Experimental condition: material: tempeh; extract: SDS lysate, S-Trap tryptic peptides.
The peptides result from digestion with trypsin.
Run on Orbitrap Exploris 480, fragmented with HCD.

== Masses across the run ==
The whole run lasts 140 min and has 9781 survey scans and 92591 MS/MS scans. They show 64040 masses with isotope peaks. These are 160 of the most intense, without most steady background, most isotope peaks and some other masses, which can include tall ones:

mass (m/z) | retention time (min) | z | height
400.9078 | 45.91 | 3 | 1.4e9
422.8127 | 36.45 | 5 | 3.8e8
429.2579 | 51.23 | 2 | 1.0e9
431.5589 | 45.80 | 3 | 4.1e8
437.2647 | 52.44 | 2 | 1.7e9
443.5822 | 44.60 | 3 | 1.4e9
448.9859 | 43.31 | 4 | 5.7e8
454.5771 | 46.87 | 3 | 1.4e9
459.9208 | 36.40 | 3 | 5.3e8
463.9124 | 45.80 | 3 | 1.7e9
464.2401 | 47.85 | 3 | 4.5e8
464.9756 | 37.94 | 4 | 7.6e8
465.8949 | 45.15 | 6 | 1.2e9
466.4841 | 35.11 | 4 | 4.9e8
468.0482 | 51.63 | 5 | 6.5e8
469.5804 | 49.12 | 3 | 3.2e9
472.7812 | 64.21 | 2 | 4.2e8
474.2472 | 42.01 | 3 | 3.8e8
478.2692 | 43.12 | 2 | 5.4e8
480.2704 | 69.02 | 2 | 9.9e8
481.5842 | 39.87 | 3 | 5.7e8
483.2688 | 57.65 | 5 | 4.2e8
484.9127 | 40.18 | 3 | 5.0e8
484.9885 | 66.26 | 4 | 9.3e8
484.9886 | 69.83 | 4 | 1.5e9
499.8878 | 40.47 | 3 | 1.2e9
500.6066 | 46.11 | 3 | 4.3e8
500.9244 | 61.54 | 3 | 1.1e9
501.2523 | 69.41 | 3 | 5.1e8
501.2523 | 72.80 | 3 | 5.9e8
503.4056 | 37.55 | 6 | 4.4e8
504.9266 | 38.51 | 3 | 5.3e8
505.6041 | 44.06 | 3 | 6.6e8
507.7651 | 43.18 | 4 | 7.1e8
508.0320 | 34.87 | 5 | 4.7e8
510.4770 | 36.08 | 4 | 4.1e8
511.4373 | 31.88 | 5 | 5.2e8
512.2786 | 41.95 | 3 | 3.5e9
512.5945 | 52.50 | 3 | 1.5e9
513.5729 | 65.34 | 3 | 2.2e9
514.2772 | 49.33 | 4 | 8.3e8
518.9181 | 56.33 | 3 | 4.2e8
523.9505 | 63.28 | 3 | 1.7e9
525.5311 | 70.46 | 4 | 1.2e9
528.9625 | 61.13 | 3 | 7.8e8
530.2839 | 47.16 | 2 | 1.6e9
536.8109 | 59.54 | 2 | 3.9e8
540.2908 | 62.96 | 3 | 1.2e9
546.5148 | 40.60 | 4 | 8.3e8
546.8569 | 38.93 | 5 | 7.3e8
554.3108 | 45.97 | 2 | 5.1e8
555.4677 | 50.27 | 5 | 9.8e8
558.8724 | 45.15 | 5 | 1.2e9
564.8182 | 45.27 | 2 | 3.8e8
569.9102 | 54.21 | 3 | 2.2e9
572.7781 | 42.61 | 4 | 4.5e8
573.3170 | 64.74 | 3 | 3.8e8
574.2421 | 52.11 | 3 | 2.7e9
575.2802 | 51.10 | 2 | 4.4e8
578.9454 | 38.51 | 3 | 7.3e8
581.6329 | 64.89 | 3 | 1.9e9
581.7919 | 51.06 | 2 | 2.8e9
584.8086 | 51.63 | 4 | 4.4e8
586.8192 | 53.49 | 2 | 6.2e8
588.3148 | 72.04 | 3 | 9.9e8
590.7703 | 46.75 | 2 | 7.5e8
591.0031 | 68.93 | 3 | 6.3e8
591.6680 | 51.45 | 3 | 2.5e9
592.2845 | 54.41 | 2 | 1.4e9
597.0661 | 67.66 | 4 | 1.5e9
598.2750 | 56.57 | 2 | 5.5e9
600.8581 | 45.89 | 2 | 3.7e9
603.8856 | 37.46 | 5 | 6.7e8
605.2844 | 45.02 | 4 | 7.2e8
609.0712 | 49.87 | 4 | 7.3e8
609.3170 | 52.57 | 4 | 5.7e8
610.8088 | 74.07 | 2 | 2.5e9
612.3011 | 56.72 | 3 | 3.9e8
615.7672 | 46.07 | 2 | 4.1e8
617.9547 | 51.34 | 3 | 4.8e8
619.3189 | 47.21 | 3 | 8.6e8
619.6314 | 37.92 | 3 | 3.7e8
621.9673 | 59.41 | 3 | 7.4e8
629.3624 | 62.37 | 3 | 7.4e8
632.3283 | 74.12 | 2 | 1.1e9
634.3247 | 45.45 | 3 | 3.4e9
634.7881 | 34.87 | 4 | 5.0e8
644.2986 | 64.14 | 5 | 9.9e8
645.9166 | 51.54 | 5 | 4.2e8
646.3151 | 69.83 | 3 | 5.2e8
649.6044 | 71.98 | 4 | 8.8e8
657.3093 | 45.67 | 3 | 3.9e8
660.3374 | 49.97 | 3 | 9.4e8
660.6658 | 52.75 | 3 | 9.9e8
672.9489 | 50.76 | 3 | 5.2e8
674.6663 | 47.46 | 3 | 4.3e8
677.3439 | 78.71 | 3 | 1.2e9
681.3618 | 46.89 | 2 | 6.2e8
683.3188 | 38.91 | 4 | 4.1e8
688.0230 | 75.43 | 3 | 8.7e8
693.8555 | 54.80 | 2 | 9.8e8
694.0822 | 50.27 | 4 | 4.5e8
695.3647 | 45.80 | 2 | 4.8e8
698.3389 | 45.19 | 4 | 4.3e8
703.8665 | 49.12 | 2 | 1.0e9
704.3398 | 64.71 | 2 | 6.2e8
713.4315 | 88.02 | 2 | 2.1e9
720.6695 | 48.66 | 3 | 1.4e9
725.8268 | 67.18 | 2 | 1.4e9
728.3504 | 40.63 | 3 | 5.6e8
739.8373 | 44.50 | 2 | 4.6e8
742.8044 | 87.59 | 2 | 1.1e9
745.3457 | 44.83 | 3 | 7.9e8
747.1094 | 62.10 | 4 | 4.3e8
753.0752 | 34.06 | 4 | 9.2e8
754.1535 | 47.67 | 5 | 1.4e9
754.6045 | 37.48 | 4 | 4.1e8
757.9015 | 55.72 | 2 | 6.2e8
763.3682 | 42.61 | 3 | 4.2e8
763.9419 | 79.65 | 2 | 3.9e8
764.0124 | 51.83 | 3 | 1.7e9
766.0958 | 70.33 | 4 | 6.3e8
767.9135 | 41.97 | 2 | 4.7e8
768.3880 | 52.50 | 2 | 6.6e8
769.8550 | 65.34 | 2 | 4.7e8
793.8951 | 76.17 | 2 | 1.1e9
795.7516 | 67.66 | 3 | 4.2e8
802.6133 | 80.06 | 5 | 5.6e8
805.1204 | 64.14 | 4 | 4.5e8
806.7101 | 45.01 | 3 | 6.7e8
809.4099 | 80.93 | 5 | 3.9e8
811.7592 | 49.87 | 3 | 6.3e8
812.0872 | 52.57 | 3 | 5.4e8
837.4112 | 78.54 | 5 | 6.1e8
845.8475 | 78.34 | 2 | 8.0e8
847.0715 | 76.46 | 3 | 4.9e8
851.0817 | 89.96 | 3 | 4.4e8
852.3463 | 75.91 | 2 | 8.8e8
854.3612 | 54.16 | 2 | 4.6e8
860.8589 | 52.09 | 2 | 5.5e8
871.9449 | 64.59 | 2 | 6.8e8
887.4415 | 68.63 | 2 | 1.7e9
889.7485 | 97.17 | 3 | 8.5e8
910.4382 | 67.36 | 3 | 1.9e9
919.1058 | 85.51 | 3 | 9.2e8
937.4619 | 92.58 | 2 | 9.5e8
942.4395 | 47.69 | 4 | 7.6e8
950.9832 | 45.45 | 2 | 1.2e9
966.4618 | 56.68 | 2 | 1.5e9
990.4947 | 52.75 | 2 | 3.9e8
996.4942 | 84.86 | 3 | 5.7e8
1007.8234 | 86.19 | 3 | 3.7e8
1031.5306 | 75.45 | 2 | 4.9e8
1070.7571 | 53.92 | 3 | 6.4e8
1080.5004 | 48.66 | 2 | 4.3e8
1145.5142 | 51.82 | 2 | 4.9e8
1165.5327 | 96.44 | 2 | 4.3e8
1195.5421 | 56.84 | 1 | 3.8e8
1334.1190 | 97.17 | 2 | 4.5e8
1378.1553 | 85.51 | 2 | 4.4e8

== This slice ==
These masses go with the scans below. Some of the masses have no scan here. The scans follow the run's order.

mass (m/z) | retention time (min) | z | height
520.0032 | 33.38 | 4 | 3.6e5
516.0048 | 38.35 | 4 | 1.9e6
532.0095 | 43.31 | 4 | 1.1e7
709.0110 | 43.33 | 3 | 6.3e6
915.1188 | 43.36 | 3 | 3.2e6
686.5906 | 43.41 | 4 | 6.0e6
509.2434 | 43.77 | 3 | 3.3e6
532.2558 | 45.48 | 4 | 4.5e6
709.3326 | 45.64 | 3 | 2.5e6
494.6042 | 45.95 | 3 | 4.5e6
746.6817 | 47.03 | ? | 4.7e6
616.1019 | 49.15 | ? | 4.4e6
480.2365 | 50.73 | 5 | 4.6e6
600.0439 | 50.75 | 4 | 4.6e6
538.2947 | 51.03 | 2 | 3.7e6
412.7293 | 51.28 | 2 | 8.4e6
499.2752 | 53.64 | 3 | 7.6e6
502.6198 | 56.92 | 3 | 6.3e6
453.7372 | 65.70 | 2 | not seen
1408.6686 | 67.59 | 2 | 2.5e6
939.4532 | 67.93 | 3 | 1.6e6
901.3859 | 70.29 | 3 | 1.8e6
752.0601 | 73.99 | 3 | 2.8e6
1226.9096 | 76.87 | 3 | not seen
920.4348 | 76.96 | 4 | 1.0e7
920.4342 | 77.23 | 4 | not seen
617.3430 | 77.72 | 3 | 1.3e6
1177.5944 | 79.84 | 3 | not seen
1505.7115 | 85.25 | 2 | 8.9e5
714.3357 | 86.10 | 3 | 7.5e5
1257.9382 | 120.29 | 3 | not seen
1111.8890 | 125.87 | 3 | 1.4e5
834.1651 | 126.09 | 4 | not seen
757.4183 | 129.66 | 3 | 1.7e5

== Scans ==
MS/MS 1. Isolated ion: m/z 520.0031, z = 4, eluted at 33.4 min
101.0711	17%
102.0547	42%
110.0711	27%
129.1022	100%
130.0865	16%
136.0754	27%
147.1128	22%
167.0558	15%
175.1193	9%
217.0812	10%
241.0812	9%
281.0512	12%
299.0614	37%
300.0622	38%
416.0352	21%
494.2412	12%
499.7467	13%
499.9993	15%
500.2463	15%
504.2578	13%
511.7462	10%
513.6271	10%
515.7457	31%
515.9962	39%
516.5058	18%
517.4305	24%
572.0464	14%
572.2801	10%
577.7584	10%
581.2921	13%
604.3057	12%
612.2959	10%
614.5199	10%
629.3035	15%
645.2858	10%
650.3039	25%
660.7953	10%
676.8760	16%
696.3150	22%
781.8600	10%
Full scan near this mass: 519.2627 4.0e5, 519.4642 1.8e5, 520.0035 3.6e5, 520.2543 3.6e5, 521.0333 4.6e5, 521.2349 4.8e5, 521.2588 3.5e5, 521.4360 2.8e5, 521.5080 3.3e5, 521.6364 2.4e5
Fragment assignments:
147.1128 → y1
581.2921 → y5
696.3150 → y6
494.2412 → y8++
660.7953 → y11++
781.8600 → y13++
650.3039 → y17+++
129.1022 → y1-H2O
130.0865 → y1-NH3
612.2959 → b6-NH3
515.7457 → precursor-NH3++++
102.0547 → imm. E
136.0754 → imm. Y
515.9962 → precursor-NH3++++ isotope
Best candidate: KDATVNKM(+15.99)GEYKDYAAEK - 0.90

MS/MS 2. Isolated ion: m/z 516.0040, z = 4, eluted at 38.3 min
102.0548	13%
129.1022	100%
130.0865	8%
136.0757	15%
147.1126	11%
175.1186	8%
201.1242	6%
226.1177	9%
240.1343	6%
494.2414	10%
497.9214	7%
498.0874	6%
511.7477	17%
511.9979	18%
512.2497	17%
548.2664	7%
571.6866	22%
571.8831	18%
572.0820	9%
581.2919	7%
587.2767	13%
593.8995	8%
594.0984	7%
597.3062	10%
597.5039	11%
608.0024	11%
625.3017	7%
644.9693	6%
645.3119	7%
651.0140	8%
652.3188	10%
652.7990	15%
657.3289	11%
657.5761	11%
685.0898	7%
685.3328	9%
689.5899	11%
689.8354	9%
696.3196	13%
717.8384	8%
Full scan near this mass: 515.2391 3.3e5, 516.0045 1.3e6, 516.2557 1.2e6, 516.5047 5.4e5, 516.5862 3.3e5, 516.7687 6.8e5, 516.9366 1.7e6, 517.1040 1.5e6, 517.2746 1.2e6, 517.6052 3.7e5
Relative to scan 1, this peptide measures about 16.00 Da lighter. Recurring here: scan 1's y1, y5, y6 and y8++. Shifted by that mass, divided by the ion's charge: that scan's y11++ to 652.7990, y17+++ to 644.9693.
Fragment assignments:
147.1126 → y1
581.2919 → y5
696.3196 → y6
494.2414 → y8++
587.2767 → y10++
652.7990 → y11++
644.9693 → y17+++
129.1022 → y1-H2O
130.0865 → y1-NH3
226.1177 → b2-H2O
511.7477 → precursor-NH3++++
102.0548 → imm. E
136.0757 → imm. Y
511.9979 → precursor-NH3++++ isotope
512.2497 → precursor-NH3++++ 2nd isotope
Best candidate: KDATVNKMGEYKDYAAEK - 0.90

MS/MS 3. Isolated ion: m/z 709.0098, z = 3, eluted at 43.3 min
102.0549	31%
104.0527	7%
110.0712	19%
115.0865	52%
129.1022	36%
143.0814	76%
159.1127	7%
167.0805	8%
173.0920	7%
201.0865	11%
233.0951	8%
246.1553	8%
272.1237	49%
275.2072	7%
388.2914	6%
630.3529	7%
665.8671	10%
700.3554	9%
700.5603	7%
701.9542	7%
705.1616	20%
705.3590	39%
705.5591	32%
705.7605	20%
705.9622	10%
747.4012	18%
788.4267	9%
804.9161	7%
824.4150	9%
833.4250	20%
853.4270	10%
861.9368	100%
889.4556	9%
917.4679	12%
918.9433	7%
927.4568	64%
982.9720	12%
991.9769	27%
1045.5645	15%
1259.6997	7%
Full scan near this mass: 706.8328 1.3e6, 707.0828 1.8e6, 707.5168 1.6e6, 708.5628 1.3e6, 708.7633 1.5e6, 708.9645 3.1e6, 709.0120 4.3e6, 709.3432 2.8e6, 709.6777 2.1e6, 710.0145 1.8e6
Fragment assignments:
275.2072 → y2
388.2914 → y3
788.4267 → y7
917.4679 → y8
1045.5645 → y9
1259.6997 → y11
630.3529 → y11++
665.8671 → y12++
747.4012 → y13++
804.9161 → y14++
833.4250 → y15++
861.9368 → y16++
927.4568 → y17++
991.9769 → y18++
143.0814 → b2
272.1237 → b3
129.1022 → y1-H2O
824.4150 → y15-H2O++
853.4270 → y16-NH3++
918.9433 → y17-NH3++
982.9720 → y18-H2O++
115.0865 → a2
173.0920 → internal-AT
201.0865 → internal-AE
102.0549 → imm. E
104.0527 → imm. M
Best candidate: AAEMGGDYATIKEGNNDLKK - 0.99

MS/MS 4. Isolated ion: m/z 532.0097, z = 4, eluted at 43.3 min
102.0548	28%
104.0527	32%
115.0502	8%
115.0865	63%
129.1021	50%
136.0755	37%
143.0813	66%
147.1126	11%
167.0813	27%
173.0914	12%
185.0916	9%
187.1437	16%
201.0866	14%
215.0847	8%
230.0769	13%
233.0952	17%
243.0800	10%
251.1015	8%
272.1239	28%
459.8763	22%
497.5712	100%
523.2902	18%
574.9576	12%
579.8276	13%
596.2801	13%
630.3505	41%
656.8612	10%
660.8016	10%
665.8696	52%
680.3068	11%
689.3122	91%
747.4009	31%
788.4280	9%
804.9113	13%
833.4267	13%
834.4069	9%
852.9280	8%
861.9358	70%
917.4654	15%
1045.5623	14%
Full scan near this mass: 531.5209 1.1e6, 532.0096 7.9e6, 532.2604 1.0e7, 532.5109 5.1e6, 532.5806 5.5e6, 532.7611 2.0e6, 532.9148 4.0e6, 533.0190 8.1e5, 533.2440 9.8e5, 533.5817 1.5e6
Same neutral mass as scan 3, in a different charge state and at about the same time. Shared peaks include scan 3's y8, y9, y11++, y12++, y13++, y14++, y15++ and y16++.
Fragment assignments:
147.1126 → y1
788.4280 → y7
917.4654 → y8
1045.5623 → y9
523.2902 → y9++
579.8276 → y10++
630.3505 → y11++
665.8696 → y12++
747.4009 → y13++
804.9113 → y14++
833.4267 → y15++
861.9358 → y16++
574.9576 → y16+++
143.0813 → b2
272.1239 → b3
129.1021 → y1-H2O
656.8612 → y12-H2O++
852.9280 → y16-H2O++
115.0865 → a2
115.0502 → internal-GG
173.0914 → internal-AT
201.0866 → internal-AE
230.0769 → internal-ND
102.0548 → imm. E
104.0527 → imm. M
136.0755 → imm. Y
Best candidate: AAEMGGDYATIKEGNNDLKK - 0.99

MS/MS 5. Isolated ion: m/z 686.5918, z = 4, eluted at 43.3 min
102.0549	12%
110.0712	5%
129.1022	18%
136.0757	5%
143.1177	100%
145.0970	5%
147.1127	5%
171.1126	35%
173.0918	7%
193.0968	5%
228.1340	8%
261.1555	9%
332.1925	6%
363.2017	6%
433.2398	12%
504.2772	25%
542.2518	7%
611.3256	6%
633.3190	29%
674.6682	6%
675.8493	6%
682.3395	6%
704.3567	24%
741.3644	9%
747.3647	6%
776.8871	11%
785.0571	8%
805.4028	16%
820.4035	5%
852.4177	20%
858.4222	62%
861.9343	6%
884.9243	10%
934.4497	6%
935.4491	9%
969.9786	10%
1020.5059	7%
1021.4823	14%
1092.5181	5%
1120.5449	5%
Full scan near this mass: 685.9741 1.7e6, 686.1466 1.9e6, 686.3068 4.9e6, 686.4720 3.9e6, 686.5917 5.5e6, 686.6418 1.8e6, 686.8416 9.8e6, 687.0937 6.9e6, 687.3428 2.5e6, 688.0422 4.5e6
Fragment assignments:
147.1127 → y1
261.1555 → y2
332.1925 → y3
433.2398 → y4
633.3190 → y6
704.3567 → y7
805.4028 → y8
934.4497 → y9
1021.4823 → y10
1092.5181 → y11
785.0571 → y22+++
858.4222 → y24+++
171.1126 → b2
228.1340 → b3
504.2772 → b5
861.9343 → b16++
969.9786 → b18++
1020.5059 → b19++
1120.5449 → b21++
747.3647 → b21+++
129.1022 → y1-H2O
143.1177 → a2
682.3395 → precursor-NH3++++
145.0970 → internal-TA-CO
173.0918 → internal-TA
102.0549 → imm. E
136.0757 → imm. Y
Best candidate: AVGYLSGKKEETKEMASETAEATANK - 0.99

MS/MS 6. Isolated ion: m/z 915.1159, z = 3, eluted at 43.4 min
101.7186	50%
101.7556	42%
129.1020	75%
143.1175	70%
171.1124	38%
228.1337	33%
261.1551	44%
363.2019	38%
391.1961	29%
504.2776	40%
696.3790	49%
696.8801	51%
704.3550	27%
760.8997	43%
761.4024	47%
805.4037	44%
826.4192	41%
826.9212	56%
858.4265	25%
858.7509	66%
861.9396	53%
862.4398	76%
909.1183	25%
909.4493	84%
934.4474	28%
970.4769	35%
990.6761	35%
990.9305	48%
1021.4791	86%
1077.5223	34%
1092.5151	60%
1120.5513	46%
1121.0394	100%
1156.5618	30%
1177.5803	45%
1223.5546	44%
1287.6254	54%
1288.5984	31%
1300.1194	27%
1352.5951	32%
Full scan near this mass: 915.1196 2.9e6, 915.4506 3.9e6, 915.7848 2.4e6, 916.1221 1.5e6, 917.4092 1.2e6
Same neutral mass as scan 5, in a different charge state and at about the same time. The peaks in common include that scan's b5, b16++, y2, y7, y8, y9, y10 and y11.
Fragment assignments:
261.1551 → y2
704.3550 → y7
805.4037 → y8
934.4474 → y9
1021.4791 → y10
1092.5151 → y11
1223.5546 → y12
1352.5951 → y13
171.1124 → b2
228.1337 → b3
391.1961 → b4
504.2776 → b5
696.3790 → b13++
760.8997 → b14++
826.4192 → b15++
861.9396 → b16++
129.1020 → y1-H2O
143.1175 → a2
363.2019 → a4
909.1183 → precursor-H2O+++
909.4493 → precursor-NH3+++
696.8801 → b13++ isotope
761.4024 → b14++ isotope
826.9212 → b15++ isotope
862.4398 → b16++ isotope
Best candidate: AVGYLSGKKEETKEMASETAEATANK - 0.99

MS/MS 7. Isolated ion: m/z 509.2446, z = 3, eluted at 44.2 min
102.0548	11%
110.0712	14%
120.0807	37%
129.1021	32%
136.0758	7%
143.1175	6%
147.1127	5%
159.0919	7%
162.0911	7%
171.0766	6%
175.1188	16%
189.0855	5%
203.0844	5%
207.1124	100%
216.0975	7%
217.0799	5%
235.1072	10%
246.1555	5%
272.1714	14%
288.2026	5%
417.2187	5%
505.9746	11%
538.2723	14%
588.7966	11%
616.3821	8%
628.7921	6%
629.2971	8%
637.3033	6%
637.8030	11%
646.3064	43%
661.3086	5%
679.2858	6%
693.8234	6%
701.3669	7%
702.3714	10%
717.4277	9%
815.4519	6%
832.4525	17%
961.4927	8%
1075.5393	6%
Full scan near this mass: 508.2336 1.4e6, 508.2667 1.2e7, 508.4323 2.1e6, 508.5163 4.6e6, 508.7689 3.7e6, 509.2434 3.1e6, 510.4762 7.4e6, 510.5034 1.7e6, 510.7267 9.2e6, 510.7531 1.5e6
Fragment assignments:
175.1188 → y1
288.2026 → y2
832.4525 → y7
1075.5393 → y9
538.2723 → y9++
646.3064 → y11++
235.1072 → b2
637.3033 → y11-H2O++
207.1124 → a2
189.0855 → internal-SE-CO
217.0799 → internal-SE
102.0548 → imm. E
120.0807 → imm. F
Best candidate: SFSEENGETEKLR - 0.90

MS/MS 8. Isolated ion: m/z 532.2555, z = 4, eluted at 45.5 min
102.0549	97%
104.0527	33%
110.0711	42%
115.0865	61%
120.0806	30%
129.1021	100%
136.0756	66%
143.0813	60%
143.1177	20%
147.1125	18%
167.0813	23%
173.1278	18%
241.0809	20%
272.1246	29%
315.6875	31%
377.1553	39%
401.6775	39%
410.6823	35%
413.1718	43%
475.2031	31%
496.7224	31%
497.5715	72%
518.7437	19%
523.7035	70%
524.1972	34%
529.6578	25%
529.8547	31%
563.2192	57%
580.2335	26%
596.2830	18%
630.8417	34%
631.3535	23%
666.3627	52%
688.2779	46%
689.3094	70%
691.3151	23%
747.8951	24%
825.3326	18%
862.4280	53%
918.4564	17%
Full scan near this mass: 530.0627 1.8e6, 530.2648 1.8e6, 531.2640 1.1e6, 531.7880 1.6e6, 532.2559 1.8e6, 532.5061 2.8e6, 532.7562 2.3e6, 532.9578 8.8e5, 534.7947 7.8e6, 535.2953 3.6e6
Fragment assignments:
147.1125 → y1
918.4564 → y8
630.8417 → y11++
666.3627 → y12++
747.8951 → y13++
862.4280 → y16++
143.0813 → b2
272.1246 → b3
129.1021 → y1-H2O
689.3094 → b14-NH3++
115.0865 → a2
102.0549 → imm. E
104.0527 → imm. M
136.0756 → imm. Y
Best candidate: AAEMGGDYATIKEGNN(+0.98)DLKK - 0.45 / AAEMGGDYATIKEGN(+0.98)NDLKK - 0.40
The site of the modification is ambiguous.

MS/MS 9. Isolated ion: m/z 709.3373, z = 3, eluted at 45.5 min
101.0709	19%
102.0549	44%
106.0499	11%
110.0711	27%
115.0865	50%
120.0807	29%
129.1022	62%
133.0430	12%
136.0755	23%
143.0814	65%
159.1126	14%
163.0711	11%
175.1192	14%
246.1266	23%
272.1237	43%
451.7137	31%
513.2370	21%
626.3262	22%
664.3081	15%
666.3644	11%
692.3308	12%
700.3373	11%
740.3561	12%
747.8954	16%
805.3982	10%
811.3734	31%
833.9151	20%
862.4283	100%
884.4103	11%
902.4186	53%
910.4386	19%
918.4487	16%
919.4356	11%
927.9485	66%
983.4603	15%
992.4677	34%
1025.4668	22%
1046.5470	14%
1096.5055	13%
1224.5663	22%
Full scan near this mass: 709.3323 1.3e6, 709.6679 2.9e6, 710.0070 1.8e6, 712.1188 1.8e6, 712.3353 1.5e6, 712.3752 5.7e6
Fragment assignments:
918.4487 → y8
1046.5470 → y9
666.3644 → y12++
747.8954 → y13++
805.3982 → y14++
833.9151 → y15++
862.4283 → y16++
927.9485 → y17++
992.4677 → y18++
143.0814 → b2
272.1237 → b3
129.1022 → y1-H2O
919.4356 → y17-NH3++
983.4603 → y18-H2O++
115.0865 → a2
102.0549 → imm. E
136.0755 → imm. Y
Best candidate: AAEMGGDYATIKEGNN(+0.98)DLKK - 0.45 / AAEMGGDYATIKEGN(+0.98)NDLKK - 0.40
The site of the modification is ambiguous.

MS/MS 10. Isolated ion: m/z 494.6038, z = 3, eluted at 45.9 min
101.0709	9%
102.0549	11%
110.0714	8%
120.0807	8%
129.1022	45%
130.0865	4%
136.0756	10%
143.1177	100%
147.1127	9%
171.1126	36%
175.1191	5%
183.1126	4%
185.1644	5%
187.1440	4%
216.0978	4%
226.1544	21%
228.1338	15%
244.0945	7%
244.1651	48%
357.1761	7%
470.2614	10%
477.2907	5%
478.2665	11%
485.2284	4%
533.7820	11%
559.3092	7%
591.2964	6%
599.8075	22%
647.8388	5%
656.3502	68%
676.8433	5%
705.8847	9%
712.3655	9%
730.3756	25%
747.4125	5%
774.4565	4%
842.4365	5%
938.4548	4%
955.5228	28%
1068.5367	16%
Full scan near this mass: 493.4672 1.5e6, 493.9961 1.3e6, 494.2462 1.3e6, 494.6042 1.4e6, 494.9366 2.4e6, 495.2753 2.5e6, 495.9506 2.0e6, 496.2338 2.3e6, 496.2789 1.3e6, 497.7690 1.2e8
Fragment assignments:
147.1127 → y1
244.1651 → y2
470.2614 → y4
730.3756 → y6
955.5228 → y8
478.2665 → y8++
599.8075 → y10++
656.3502 → y11++
705.8847 → y12++
171.1126 → b2
129.1022 → y1-H2O
130.0865 → y1-NH3
226.1544 → y2-H2O
712.3655 → y6-H2O
357.1761 → y6-NH3++
533.7820 → y9-H2O++
591.2964 → y10-NH3++
647.8388 → y11-NH3++
143.1177 → a2
216.0978 → internal-NE-CO
228.1338 → internal-LN
244.0945 → internal-NE
102.0549 → imm. E
136.0756 → imm. Y
Best candidate: AVLNEPKPYPEPK - 0.99

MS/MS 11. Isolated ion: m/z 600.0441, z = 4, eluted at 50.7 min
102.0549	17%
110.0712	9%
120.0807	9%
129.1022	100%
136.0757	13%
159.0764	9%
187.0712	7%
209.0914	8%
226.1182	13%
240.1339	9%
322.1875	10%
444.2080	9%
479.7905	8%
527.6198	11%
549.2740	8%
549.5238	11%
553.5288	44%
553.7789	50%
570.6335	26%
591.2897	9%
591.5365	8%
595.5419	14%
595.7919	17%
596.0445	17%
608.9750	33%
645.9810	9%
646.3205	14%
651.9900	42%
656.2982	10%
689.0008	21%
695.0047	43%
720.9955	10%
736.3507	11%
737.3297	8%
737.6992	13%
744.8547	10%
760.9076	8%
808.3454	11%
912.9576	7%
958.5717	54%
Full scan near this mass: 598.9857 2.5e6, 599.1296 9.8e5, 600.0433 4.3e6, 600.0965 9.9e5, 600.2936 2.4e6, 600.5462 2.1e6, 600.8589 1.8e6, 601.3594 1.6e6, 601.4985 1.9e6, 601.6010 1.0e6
Fragment assignments:
527.6198 → y13+++
570.6335 → y14+++
912.9576 → y15++
608.9750 → y15+++
651.9900 → y16+++
695.0047 → y17+++
737.6992 → y18+++
553.5288 → y18++++
187.0712 → b2
444.2080 → b4
159.0764 → a2
595.5419 → precursor-H2O++++
595.7919 → precursor-NH3++++
102.0549 → imm. E
120.0807 → imm. F
553.7789 → y18++++ isotope
596.0445 → precursor-NH3++++ isotope
Best candidate: GEKEEDEGEQPRPFPFPRPR - 0.60

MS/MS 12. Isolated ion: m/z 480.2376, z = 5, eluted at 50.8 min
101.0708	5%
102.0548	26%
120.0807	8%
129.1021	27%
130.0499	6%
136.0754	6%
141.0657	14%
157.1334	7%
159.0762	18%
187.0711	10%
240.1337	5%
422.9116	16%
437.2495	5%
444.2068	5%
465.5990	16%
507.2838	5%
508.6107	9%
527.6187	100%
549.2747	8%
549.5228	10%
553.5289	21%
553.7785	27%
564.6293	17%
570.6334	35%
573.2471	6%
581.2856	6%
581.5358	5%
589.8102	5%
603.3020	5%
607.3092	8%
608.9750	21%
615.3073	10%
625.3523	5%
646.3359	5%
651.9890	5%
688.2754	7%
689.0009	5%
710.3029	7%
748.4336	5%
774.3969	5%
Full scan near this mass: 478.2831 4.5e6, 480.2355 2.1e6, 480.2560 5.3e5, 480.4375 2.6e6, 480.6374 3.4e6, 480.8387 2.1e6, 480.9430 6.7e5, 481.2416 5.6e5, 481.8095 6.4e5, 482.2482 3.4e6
Fragment assignments:
507.2838 → y8++
422.9116 → y10+++
465.5990 → y11+++
508.6107 → y12+++
527.6187 → y13+++
570.6334 → y14+++
608.9750 → y15+++
651.9890 → y16+++
187.0711 → b2
444.2068 → b4
573.2471 → b5
688.2754 → b6
625.3523 → y10-NH3++
159.0762 → a2
101.0708 → imm. Q
102.0548 → imm. E
120.0807 → imm. F
Best candidate: GEKEEDEGEQPRPFPFPRPR - 0.90

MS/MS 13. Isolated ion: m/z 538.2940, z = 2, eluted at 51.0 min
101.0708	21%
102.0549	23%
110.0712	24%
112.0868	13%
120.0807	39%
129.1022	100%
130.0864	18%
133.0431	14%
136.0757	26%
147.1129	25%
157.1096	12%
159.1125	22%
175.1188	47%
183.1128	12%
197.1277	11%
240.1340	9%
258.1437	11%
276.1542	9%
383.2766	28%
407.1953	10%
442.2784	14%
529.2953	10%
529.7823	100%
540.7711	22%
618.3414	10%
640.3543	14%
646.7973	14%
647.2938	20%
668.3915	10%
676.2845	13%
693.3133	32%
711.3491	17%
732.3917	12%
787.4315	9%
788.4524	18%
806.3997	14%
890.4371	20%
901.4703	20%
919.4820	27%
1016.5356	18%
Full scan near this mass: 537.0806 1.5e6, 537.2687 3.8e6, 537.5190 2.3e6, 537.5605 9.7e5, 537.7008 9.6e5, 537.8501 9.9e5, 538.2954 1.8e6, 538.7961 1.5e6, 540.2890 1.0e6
Fragment assignments:
175.1188 → y1
693.3133 → y5
806.3997 → y6
919.4820 → y7
383.2766 → b3
640.3543 → b5
787.4315 → b6
901.4703 → b7
157.1096 → y1-H2O
676.2845 → y5-NH3
529.2953 → precursor-H2O++
529.7823 → precursor-NH3++
112.0868 → imm. R-NH3
120.0807 → imm. F
133.0431 → imm. C(cam)
Best candidate: RLIPC(+57.02)FNR - 0.99

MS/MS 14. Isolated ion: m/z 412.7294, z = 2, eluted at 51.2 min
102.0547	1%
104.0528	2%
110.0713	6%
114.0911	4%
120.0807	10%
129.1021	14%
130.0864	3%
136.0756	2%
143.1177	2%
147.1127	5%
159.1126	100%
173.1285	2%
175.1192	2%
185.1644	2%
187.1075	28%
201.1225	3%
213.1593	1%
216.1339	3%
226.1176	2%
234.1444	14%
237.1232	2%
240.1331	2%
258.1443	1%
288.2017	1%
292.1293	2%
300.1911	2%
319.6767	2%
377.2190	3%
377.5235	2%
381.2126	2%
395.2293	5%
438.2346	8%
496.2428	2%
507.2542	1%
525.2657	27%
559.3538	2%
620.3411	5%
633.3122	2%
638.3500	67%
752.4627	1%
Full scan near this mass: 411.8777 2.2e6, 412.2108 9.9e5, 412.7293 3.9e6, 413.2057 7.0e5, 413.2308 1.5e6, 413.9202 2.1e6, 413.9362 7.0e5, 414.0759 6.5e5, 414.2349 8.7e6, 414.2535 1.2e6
Fragment assignments:
147.1127 → y1
234.1444 → y2
381.2126 → y3
438.2346 → y4
525.2657 → y5
638.3500 → y6
319.6767 → y6++
187.1075 → b2
300.1911 → b3
129.1021 → y1-H2O
130.0864 → y1-NH3
216.1339 → y2-H2O
507.2542 → y5-H2O
620.3411 → y6-H2O
159.1126 → a2
173.1285 → internal-LS-CO
185.1644 → internal-VL-CO
201.1225 → internal-LS
213.1593 → internal-VL
240.1331 → internal-LSG-H2O
258.1443 → internal-LSG
292.1293 → internal-SGF
120.0807 → imm. F
Best candidate: SVLSGFSK - 0.99

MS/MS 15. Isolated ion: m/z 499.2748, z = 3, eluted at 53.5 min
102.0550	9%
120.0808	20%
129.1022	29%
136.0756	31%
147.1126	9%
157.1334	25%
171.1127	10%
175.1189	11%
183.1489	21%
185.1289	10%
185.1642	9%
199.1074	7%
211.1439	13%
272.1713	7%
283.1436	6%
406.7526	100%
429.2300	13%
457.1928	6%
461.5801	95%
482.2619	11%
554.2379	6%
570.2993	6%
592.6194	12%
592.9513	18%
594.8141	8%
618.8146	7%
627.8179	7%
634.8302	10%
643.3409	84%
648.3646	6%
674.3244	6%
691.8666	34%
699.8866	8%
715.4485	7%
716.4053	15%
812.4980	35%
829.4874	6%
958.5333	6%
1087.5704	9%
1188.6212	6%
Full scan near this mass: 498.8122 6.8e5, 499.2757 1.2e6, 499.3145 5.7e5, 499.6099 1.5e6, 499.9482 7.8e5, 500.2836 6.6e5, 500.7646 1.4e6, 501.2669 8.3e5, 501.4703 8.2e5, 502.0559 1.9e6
Fragment assignments:
147.1126 → y1
716.4053 → y6
829.4874 → y7
958.5333 → y8
1087.5704 → y9
1188.6212 → y10
594.8141 → y10++
643.3409 → y11++
429.2300 → y11+++
691.8666 → y12++
461.5801 → y12+++
211.1439 → b2
129.1022 → y1-H2O
634.8302 → y11-NH3++
183.1489 → a2
457.1928 → internal-PTEE
102.0550 → imm. E
Best candidate: IPPTEEIADRINK - 0.99

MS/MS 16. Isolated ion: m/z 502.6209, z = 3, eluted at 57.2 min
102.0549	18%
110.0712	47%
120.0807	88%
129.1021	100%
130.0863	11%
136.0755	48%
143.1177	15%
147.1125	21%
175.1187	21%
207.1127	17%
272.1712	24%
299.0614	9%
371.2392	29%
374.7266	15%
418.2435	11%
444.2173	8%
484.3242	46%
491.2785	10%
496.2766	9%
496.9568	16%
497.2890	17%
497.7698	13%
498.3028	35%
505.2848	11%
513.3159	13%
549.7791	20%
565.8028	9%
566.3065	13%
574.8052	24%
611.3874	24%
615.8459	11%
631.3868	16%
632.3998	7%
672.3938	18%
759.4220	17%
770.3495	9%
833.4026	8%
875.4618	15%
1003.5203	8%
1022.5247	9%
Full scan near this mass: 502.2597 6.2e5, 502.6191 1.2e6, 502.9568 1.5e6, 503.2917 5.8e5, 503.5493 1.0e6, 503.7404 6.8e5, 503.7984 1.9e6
Fragment assignments:
175.1187 → y1
272.1712 → y2
371.2392 → y3
484.3242 → y4
631.3868 → y5
1003.5203 → y9
566.3065 → y10++
615.8459 → y11++
875.4618 → b8
1022.5247 → b9
102.0549 → imm. E
120.0807 → imm. F
Best candidate: FKVKEGDAFLVPR - 0.98

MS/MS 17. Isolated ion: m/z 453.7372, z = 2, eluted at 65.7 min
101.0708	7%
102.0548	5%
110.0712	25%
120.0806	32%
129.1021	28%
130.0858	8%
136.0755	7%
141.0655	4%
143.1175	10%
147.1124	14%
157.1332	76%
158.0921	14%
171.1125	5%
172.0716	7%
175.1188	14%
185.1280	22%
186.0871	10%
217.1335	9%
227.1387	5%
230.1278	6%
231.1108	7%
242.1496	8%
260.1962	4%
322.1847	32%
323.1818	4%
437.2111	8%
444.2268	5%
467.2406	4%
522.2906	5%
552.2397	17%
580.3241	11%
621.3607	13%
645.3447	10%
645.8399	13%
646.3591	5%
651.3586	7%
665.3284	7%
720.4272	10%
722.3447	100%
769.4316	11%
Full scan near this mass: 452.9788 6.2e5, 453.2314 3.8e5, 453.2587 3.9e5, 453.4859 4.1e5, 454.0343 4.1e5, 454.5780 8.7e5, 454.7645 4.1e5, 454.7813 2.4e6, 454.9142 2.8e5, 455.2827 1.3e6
Fragment assignments:
175.1188 → y1
322.1847 → y2
437.2111 → y3
552.2397 → y4
665.3284 → y5
722.3447 → y6
185.1280 → b2
242.1496 → b3
158.0921 → y1-NH3
157.1332 → a2
143.1175 → internal-LG-CO
171.1125 → internal-LG
120.0806 → imm. F
Best candidate: ALGIDDFR - 0.98

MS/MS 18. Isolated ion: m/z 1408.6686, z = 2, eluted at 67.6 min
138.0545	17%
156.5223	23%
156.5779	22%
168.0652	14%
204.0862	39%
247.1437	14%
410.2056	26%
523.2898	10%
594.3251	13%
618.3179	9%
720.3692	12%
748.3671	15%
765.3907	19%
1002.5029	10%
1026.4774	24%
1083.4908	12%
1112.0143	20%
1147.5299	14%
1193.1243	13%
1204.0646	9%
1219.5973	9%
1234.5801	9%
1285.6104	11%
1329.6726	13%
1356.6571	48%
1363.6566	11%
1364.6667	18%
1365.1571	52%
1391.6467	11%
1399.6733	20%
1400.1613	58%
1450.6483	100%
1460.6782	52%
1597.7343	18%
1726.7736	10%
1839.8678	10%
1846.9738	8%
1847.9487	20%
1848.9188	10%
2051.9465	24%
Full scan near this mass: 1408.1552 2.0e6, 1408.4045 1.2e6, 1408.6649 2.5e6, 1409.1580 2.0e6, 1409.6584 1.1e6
Fragment assignments:
618.3179 → y5
1002.5029 → y8
1234.5801 → y10
1460.6782 → y12
1597.7343 → y13
1726.7736 → y14
1839.8678 → y15
2051.9465 → y17
1026.4774 → y17++
1083.4908 → y18++
1112.0143 → y19++
1147.5299 → y20++
1204.0646 → y21++
1285.6104 → y22++
247.1437 → b2
410.2056 → b3
523.2898 → b4
594.3251 → b5
765.3907 → b7
1219.5973 → b11
1356.6571 → b12
748.3671 → b7-NH3
1399.6733 → precursor-H2O++
1400.1613 → precursor-NH3++
Best candidate: VFYLAGNPDIEHPETMQQQQQQKS - 0.99

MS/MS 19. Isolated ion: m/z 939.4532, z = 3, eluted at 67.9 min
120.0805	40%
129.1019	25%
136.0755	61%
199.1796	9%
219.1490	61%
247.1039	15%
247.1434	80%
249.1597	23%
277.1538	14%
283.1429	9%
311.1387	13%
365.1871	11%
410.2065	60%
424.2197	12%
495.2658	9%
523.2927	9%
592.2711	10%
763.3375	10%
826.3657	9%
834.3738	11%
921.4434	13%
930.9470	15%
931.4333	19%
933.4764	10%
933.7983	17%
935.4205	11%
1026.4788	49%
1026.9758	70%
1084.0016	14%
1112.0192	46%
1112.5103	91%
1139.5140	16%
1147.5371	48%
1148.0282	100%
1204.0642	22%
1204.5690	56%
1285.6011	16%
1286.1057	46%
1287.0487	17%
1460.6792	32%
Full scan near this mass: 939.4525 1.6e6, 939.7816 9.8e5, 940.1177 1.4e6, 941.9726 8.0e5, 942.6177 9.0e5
Same neutral mass as scan 18, at another charge and at about the same time. Shared peaks include scan 18's b3, b4, y12, y17++, y19++, y20++, y21++ and y22++.
Fragment assignments:
1460.6792 → y12
1026.4788 → y17++
1112.0192 → y19++
1147.5371 → y20++
1204.0642 → y21++
1285.6011 → y22++
247.1434 → b2
410.2065 → b3
523.2927 → b4
365.1871 → y6-NH3++
1026.9758 → b18-H2O++
219.1490 → a2
249.1597 → internal-YL-CO
277.1538 → internal-YL
283.1429 → internal-FY-CO
311.1387 → internal-FY
424.2197 → internal-FYL
592.2711 → internal-PDIEH
120.0805 → imm. F
136.0755 → imm. Y
1204.5690 → y21++ isotope
1286.1057 → y22++ isotope
Best candidate: VFYLAGNPDIEHPETMQQQQQQKS - 0.90

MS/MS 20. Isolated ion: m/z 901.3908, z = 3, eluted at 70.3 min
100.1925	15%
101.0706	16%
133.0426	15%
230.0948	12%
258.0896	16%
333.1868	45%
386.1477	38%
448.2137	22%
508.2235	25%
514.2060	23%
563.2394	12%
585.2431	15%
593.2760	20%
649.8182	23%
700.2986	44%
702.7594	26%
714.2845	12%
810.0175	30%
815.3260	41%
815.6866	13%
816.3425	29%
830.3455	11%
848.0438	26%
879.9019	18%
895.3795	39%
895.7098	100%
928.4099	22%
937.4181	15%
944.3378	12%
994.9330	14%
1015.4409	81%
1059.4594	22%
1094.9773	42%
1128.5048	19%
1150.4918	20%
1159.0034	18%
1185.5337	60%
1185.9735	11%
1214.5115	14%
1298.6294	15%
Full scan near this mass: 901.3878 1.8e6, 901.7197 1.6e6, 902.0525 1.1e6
Fragment assignments:
333.1868 → y3
448.2137 → y4
563.2394 → y5
700.2986 → y6
815.3260 → y7
928.4099 → y8
1015.4409 → y9
508.2235 → y9++
593.2760 → y11++
1298.6294 → y12
649.8182 → y12++
879.9019 → y16++
937.4181 → y17++
994.9330 → y18++
1059.4594 → y19++
1094.9773 → y20++
1159.0034 → y21++
815.6866 → y22+++
848.0438 → y23+++
258.0896 → b2
386.1477 → b3
514.2060 → b4
585.2431 → b5
714.2845 → b6
944.3378 → b8
702.7594 → b12++
1150.4918 → y21-NH3++
1214.5115 → y22-NH3++
133.0426 → a1
230.0948 → a2
895.3795 → precursor-H2O+++
895.7098 → precursor-NH3+++
101.0706 → imm. Q
Best candidate: C(+57.02)PQQAEDDKC(+57.02)GDIGISIDHDDGTR - 0.99

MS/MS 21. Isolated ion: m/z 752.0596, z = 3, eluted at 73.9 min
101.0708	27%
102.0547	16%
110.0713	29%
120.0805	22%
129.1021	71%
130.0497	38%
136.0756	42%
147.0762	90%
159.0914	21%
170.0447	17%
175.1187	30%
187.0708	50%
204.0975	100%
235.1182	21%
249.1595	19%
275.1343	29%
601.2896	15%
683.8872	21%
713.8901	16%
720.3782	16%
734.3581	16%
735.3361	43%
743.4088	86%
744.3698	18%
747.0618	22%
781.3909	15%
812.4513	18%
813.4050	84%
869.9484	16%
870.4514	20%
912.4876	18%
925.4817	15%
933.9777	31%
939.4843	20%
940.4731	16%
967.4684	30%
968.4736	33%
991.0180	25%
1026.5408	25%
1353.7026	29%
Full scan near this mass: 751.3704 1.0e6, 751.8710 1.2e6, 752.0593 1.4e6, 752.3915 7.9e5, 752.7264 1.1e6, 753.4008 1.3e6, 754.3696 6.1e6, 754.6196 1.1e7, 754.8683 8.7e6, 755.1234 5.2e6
Fragment assignments:
147.0762 → y1
204.0975 → y2
275.1343 → y3
601.2896 → b5
939.4843 → b9
1353.7026 → b13
869.9484 → b17++
933.9777 → b18++
130.0497 → y1-NH3
187.0708 → y2-NH3
101.0708 → imm. Q
102.0547 → imm. E
870.4514 → b17++ isotope
Best candidate: VEESRPGAIAETLKAADQIAGQ - 0.90

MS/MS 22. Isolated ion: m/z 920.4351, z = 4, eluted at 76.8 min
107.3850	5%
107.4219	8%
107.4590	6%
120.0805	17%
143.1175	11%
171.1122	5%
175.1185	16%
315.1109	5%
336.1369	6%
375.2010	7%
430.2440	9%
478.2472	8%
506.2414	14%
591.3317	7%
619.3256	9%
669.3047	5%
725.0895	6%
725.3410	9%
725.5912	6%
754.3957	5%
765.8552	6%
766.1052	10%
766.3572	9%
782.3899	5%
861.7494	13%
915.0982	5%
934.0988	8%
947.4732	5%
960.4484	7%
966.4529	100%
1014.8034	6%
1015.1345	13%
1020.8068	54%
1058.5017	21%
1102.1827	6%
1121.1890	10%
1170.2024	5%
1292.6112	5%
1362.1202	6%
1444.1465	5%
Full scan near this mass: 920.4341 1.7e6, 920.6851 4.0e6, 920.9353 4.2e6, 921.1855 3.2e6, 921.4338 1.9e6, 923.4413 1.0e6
Fragment assignments:
175.1185 → y1
861.7494 → y22+++
915.0982 → y23+++
934.0988 → y24+++
966.4529 → y25+++
1020.8068 → y26+++
1058.5017 → y27+++
1102.1827 → y28+++
1121.1890 → y29+++
1170.2024 → y30+++
171.1122 → b2
375.2010 → b4
506.2414 → b5
619.3256 → b6
782.3899 → b7
478.2472 → y8-H2O++
143.1175 → a2
591.3317 → a6
754.3957 → a7
315.1109 → internal-PGC(+57.02)
336.1369 → internal-FGM
120.0805 → imm. F
Best candidate: GIFGMIYPGC(+57.02)PSTFEEPQQPQQRGQSSRPQDR - 0.90

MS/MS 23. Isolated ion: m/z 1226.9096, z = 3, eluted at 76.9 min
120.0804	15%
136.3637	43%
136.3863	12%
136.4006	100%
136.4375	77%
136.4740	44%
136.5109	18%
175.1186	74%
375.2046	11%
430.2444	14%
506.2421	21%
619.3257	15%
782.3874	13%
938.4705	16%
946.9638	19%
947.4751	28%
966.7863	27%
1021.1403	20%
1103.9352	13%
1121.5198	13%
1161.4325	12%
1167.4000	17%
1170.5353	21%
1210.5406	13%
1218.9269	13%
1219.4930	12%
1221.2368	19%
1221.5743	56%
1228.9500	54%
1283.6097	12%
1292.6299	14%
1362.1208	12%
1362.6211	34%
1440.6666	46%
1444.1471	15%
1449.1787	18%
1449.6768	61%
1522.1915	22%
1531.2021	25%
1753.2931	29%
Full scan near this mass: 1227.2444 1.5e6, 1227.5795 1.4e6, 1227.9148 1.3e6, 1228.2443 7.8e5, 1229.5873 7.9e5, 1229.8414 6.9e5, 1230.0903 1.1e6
Same neutral mass as scan 22, at another charge and at about the same time. Shared peaks include that scan's b4, b5, b6, b7 and y1.
Fragment assignments:
175.1186 → y1
946.9638 → y16++
1449.1787 → y25++
375.2046 → b4
506.2421 → b5
619.3257 → b6
782.3874 → b7
938.4705 → y16-NH3++
1283.6097 → y22-NH3++
1440.6666 → y25-NH3++
1522.1915 → y26-NH3++
1221.2368 → precursor-NH3+++
120.0804 → imm. F
1221.5743 → precursor-NH3+++ isotope
Best candidate: GIFGMIYPGC(+57.02)PSTFEEPQQPQQRGQSSRPQDR - 0.60

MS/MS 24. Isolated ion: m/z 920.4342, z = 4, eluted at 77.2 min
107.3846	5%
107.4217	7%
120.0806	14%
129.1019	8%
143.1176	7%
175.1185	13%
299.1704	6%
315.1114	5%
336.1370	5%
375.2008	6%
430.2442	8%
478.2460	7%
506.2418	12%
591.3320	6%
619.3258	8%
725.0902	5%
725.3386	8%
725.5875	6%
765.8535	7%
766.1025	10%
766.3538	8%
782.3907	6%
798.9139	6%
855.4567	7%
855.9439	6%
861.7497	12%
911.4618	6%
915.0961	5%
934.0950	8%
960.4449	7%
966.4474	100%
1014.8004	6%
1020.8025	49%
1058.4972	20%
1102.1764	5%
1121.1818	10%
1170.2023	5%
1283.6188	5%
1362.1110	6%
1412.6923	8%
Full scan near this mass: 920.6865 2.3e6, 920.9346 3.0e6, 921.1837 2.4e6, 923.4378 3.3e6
Same precursor as scan 22 and at about the same time. The peaks in common include scan 22's y23+++, y24+++, y25+++, y26+++, y27+++, y28+++, y29+++ and y30+++.
Fragment assignments:
175.1185 → y1
861.7497 → y22+++
915.0961 → y23+++
934.0950 → y24+++
966.4474 → y25+++
1020.8025 → y26+++
1058.4972 → y27+++
1102.1764 → y28+++
1121.1818 → y29+++
1170.2023 → y30+++
375.2008 → b4
506.2418 → b5
619.3258 → b6
782.3907 → b7
143.1176 → a2
478.2460 → a5
591.3320 → a6
315.1114 → internal-PGC(+57.02)
336.1370 → internal-FGM
120.0806 → imm. F
Best candidate: GIFGMIYPGC(+57.02)PSTFEEPQQPQQRGQSSRPQDR - 0.90

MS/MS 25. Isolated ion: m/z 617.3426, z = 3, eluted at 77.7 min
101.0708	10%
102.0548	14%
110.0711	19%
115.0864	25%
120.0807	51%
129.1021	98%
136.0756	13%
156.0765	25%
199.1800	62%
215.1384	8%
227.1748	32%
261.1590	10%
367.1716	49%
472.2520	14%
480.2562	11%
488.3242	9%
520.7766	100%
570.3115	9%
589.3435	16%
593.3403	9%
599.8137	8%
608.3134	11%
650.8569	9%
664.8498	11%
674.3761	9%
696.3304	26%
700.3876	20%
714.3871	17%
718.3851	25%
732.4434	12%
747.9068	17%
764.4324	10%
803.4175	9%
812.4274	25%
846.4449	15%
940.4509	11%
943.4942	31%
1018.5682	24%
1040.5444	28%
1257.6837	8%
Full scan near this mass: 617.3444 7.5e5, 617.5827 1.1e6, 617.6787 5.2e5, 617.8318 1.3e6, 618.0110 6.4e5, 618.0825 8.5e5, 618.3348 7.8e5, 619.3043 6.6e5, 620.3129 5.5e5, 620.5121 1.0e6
Fragment assignments:
156.0765 → y1
367.1716 → y3
480.2562 → y4
593.3403 → y5
1018.5682 → y9
674.3761 → y12++
747.9068 → y13++
812.4274 → y14++
227.1748 → b2
1257.6837 → b11
803.4175 → y14-H2O++
199.1800 → a2
102.0548 → imm. E
110.0711 → imm. H
120.0807 → imm. F
Best candidate: ILEFNSKPNTLLLPNH - 0.99

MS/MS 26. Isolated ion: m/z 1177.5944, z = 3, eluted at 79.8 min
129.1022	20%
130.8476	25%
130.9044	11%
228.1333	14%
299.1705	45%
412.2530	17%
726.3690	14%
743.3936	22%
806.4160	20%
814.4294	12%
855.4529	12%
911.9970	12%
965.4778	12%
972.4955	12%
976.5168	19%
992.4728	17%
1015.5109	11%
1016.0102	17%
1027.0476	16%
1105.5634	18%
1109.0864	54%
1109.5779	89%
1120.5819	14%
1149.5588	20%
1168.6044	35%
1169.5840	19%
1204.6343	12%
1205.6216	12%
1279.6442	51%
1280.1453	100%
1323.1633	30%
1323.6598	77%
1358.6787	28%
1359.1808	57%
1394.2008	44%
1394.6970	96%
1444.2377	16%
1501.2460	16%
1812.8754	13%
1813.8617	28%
Fragment assignments:
806.4160 → y7
992.4728 → y9
1105.5634 → y10
1204.6343 → y11
1109.0864 → y21++
1279.6442 → y24++
1323.1633 → y25++
1358.6787 → y26++
1394.2008 → y27++
743.3936 → b7
814.4294 → b8
972.4955 → b10
726.3690 → b7-NH3
1280.1453 → y24++ isotope
1323.6598 → y25++ isotope
1359.1808 → y26++ isotope
1394.6970 → y27++ isotope
Best candidate: LLSSENVAASPEDPQTGVSSKDIVIADNPYVSAR as its M+1 isotope - 0.85

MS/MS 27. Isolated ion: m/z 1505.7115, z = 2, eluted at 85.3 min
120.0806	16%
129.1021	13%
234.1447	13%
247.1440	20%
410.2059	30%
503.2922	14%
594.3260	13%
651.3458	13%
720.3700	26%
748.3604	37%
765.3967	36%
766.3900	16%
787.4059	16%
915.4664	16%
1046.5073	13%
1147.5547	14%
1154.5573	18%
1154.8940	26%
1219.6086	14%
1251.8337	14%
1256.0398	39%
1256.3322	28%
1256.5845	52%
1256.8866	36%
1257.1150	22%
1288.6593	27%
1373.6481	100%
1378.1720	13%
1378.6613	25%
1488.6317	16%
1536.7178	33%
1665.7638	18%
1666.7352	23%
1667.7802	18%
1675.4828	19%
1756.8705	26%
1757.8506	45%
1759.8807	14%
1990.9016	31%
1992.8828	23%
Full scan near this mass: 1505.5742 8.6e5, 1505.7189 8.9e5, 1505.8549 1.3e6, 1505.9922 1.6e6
Compared with scan 18, this peptide measures about 194.09 Da heavier. Shared peaks include scan 18's b2, b3, b5, b7 and b11.
Fragment assignments:
247.1440 → b2
410.2059 → b3
594.3260 → b5
651.3458 → b6
765.3967 → b7
1219.6086 → b11
1373.6481 → y24-H2O++
748.3604 → b7-NH3
1665.7638 → b15-H2O
120.0806 → imm. F
Best candidate: VFYLAGNPDIEHPETMQQQQQQKSHG - 0.60

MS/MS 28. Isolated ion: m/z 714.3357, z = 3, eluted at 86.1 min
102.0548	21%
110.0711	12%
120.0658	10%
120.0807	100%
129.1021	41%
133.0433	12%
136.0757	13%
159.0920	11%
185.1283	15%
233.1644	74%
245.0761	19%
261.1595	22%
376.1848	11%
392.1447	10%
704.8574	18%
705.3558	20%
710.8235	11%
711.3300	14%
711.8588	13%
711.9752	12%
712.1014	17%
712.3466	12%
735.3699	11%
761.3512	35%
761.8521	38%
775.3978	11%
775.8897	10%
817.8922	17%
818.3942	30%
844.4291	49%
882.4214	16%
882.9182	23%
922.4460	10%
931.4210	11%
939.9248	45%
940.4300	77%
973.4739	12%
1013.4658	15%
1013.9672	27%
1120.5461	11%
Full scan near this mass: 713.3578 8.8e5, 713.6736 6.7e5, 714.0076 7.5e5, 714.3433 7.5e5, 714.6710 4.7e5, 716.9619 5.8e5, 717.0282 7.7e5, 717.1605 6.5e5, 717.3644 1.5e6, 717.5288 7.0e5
Fragment assignments:
844.4291 → y6
973.4739 → y7
1120.5461 → y8
710.8235 → y11++
761.3512 → y12++
817.8922 → y13++
882.4214 → y14++
939.9248 → y15++
1013.4658 → y16++
261.1595 → b2
376.1848 → b3
129.1021 → y1-H2O
931.4210 → y15-NH3++
233.1644 → a2
245.0761 → internal-DE
392.1447 → internal-FDE
102.0548 → imm. E
120.0807 → imm. F
159.0920 → imm. W
711.3300 → y11++ isotope
761.8521 → y12++ isotope
818.3942 → y13++ isotope
882.9182 → y14++ isotope
940.4300 → y15++ isotope
1013.9672 → y16++ isotope
Best candidate: LFDEITGNEFEPWEREK as its M+2 isotope - 0.85

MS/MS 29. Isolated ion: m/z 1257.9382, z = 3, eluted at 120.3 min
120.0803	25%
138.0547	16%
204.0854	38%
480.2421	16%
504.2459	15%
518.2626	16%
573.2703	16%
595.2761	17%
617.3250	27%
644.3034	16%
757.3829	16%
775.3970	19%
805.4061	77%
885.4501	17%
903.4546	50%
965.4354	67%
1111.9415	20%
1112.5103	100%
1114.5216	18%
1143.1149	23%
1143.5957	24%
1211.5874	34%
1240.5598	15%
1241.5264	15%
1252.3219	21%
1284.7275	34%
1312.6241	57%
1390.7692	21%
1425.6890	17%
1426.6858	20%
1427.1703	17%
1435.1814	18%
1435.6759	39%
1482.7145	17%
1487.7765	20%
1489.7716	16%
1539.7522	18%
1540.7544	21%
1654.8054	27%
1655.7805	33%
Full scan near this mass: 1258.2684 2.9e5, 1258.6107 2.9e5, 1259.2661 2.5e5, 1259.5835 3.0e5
Fragment assignments:
480.2421 → y4
595.2761 → y5
805.4061 → y7
965.4354 → y8
1112.5103 → y9
1211.5874 → y10
1312.6241 → y11
1425.6890 → y12
1482.7145 → y13
1539.7522 → y14
1654.8054 → y15
1435.1814 → y26++
504.2459 → b5
617.3250 → b6
775.3970 → b8
903.4546 → b9
1426.6858 → y26-NH3++
757.3829 → b8-H2O
885.4501 → b9-H2O
120.0803 → imm. F
1435.6759 → y26++ isotope
1540.7544 → y14 isotope
Best candidate: VFADALSAQPDALNTFNDNLDGGLTVFC(+57.02)PLDDAFK - 0.90

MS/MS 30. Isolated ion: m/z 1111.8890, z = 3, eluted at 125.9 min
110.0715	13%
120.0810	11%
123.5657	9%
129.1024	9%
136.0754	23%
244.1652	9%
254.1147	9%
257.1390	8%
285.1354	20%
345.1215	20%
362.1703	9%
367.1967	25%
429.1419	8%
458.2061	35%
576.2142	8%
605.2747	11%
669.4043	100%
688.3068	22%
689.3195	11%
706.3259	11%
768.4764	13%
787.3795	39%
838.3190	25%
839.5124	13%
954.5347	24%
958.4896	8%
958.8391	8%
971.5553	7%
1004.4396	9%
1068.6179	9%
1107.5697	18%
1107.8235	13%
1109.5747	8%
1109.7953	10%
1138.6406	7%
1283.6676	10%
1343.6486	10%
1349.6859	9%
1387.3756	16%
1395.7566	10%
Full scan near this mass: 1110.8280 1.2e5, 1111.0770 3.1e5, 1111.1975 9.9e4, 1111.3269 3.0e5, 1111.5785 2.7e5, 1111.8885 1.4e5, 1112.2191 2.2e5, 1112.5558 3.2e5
Fragment assignments:
669.4043 → y6
768.4764 → y7
839.5124 → y8
954.5347 → y9
1395.7566 → y13
345.1215 → b3
458.2061 → b4
605.2747 → b5
706.3259 → b6
688.3068 → b6-H2O
787.3795 → b7-H2O
120.0810 → imm. F
Best candidate: (+42.01)-AAC(+57.02)IFTVAQDGTADFQTVQEAIDAVPLGNIR - 0.90

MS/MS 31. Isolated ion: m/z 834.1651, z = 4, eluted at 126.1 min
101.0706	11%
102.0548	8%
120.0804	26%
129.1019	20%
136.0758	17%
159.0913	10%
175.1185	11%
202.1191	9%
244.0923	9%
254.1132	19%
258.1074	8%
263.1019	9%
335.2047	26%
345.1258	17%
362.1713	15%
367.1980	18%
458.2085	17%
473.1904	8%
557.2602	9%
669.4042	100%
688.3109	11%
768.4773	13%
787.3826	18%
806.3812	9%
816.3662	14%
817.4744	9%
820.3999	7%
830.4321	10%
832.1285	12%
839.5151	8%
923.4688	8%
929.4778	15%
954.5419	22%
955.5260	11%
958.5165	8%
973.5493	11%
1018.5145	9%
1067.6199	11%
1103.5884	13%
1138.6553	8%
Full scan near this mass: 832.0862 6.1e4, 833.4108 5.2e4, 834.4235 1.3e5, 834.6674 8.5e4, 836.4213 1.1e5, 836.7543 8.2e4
Same neutral mass as scan 30, in a different charge state and at about the same time. Recurring here: that scan's b3, b4, y6, y7, y8 and y9.
Fragment assignments:
175.1185 → y1
669.4042 → y6
335.2047 → y6++
768.4773 → y7
839.5151 → y8
954.5419 → y9
1067.6199 → y10
1138.6553 → y11
345.1258 → b3
458.2085 → b4
688.3109 → b6-H2O
787.3826 → b7-H2O
244.0923 → internal-QD
258.1074 → internal-QE
263.1019 → internal-DF
101.0706 → imm. Q
102.0548 → imm. E
120.0804 → imm. F
Best candidate: (+42.01)-AAC(+57.02)IFTVAQDGTADFQTVQEAIDAVPLGNIR - 0.90

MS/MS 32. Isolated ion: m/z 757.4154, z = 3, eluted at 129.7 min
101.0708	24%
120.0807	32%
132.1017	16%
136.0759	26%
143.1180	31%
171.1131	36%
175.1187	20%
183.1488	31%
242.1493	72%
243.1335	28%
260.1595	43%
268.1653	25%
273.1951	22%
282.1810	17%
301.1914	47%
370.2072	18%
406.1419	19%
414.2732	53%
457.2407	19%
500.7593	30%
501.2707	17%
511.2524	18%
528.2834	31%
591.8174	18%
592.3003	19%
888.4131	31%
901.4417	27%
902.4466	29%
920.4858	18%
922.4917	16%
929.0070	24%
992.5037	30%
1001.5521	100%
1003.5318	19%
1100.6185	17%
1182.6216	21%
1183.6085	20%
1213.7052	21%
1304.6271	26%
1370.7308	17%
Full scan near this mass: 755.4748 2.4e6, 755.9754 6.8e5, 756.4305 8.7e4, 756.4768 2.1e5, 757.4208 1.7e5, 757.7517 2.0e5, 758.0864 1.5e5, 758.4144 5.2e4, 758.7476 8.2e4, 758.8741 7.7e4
Fragment assignments:
132.1017 → y1
260.1595 → y2
171.1131 → b2
242.1493 → b3
457.2407 → b5
528.2834 → b6
901.4417 → b9
243.1335 → y2-NH3
511.2524 → b6-NH3
1182.6216 → b12-H2O
1183.6085 → b12-NH3
143.1180 → a2
370.2072 → internal-IANA
101.0708 → imm. Q
120.0807 → imm. F
902.4466 → b9 isotope
Best candidate: AVANTAPFEVLSLAGSIANALQI - 0.90

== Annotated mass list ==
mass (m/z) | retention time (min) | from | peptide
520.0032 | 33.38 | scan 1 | KDATVNKM(+15.99)GEYKDYAAEK
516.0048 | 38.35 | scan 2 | KDATVNKMGEYKDYAAEK
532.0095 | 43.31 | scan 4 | AAEMGGDYATIKEGNNDLKK
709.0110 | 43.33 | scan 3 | AAEMGGDYATIKEGNNDLKK
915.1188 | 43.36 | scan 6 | AVGYLSGKKEETKEMASETAEATANK
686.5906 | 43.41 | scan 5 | AVGYLSGKKEETKEMASETAEATANK
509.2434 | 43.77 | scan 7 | SFSEENGETEKLR
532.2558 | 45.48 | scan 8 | AAEMGGDYATIKEGNN(+0.98)DLKK (site uncertain)
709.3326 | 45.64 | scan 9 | AAEMGGDYATIKEGNN(+0.98)DLKK (site uncertain)
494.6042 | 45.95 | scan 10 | AVLNEPKPYPEPK
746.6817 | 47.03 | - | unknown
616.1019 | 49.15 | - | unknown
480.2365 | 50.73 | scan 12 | GEKEEDEGEQPRPFPFPRPR
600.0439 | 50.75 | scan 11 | GEKEEDEGEQPRPFPFPRPR (uncertain)
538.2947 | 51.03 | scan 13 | RLIPC(+57.02)FNR
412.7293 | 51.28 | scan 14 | SVLSGFSK
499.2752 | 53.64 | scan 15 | IPPTEEIADRINK
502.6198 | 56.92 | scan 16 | FKVKEGDAFLVPR
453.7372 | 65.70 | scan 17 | ALGIDDFR
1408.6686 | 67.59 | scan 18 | VFYLAGNPDIEHPETMQQQQQQKS
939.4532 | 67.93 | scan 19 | VFYLAGNPDIEHPETMQQQQQQKS
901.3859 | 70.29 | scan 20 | C(+57.02)PQQAEDDKC(+57.02)GDIGISIDHDDGTR
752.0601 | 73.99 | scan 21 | VEESRPGAIAETLKAADQIAGQ
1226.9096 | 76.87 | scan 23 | GIFGMIYPGC(+57.02)PSTFEEPQQPQQRGQSSRPQDR (uncertain)
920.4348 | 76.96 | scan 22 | GIFGMIYPGC(+57.02)PSTFEEPQQPQQRGQSSRPQDR
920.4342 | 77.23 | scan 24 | GIFGMIYPGC(+57.02)PSTFEEPQQPQQRGQSSRPQDR
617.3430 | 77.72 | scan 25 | ILEFNSKPNTLLLPNH
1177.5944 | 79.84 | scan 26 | LLSSENVAASPEDPQTGVSSKDIVIADNPYVSAR as its M+1 isotope
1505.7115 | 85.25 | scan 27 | VFYLAGNPDIEHPETMQQQQQQKSHG (uncertain)
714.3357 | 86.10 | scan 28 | LFDEITGNEFEPWEREK as its M+2 isotope
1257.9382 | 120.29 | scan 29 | VFADALSAQPDALNTFNDNLDGGLTVFC(+57.02)PLDDAFK
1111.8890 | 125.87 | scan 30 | (+42.01)-AAC(+57.02)IFTVAQDGTADFQTVQEAIDAVPLGNIR
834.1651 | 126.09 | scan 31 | (+42.01)-AAC(+57.02)IFTVAQDGTADFQTVQEAIDAVPLGNIR
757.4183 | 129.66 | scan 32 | AVANTAPFEVLSLAGSIANALQI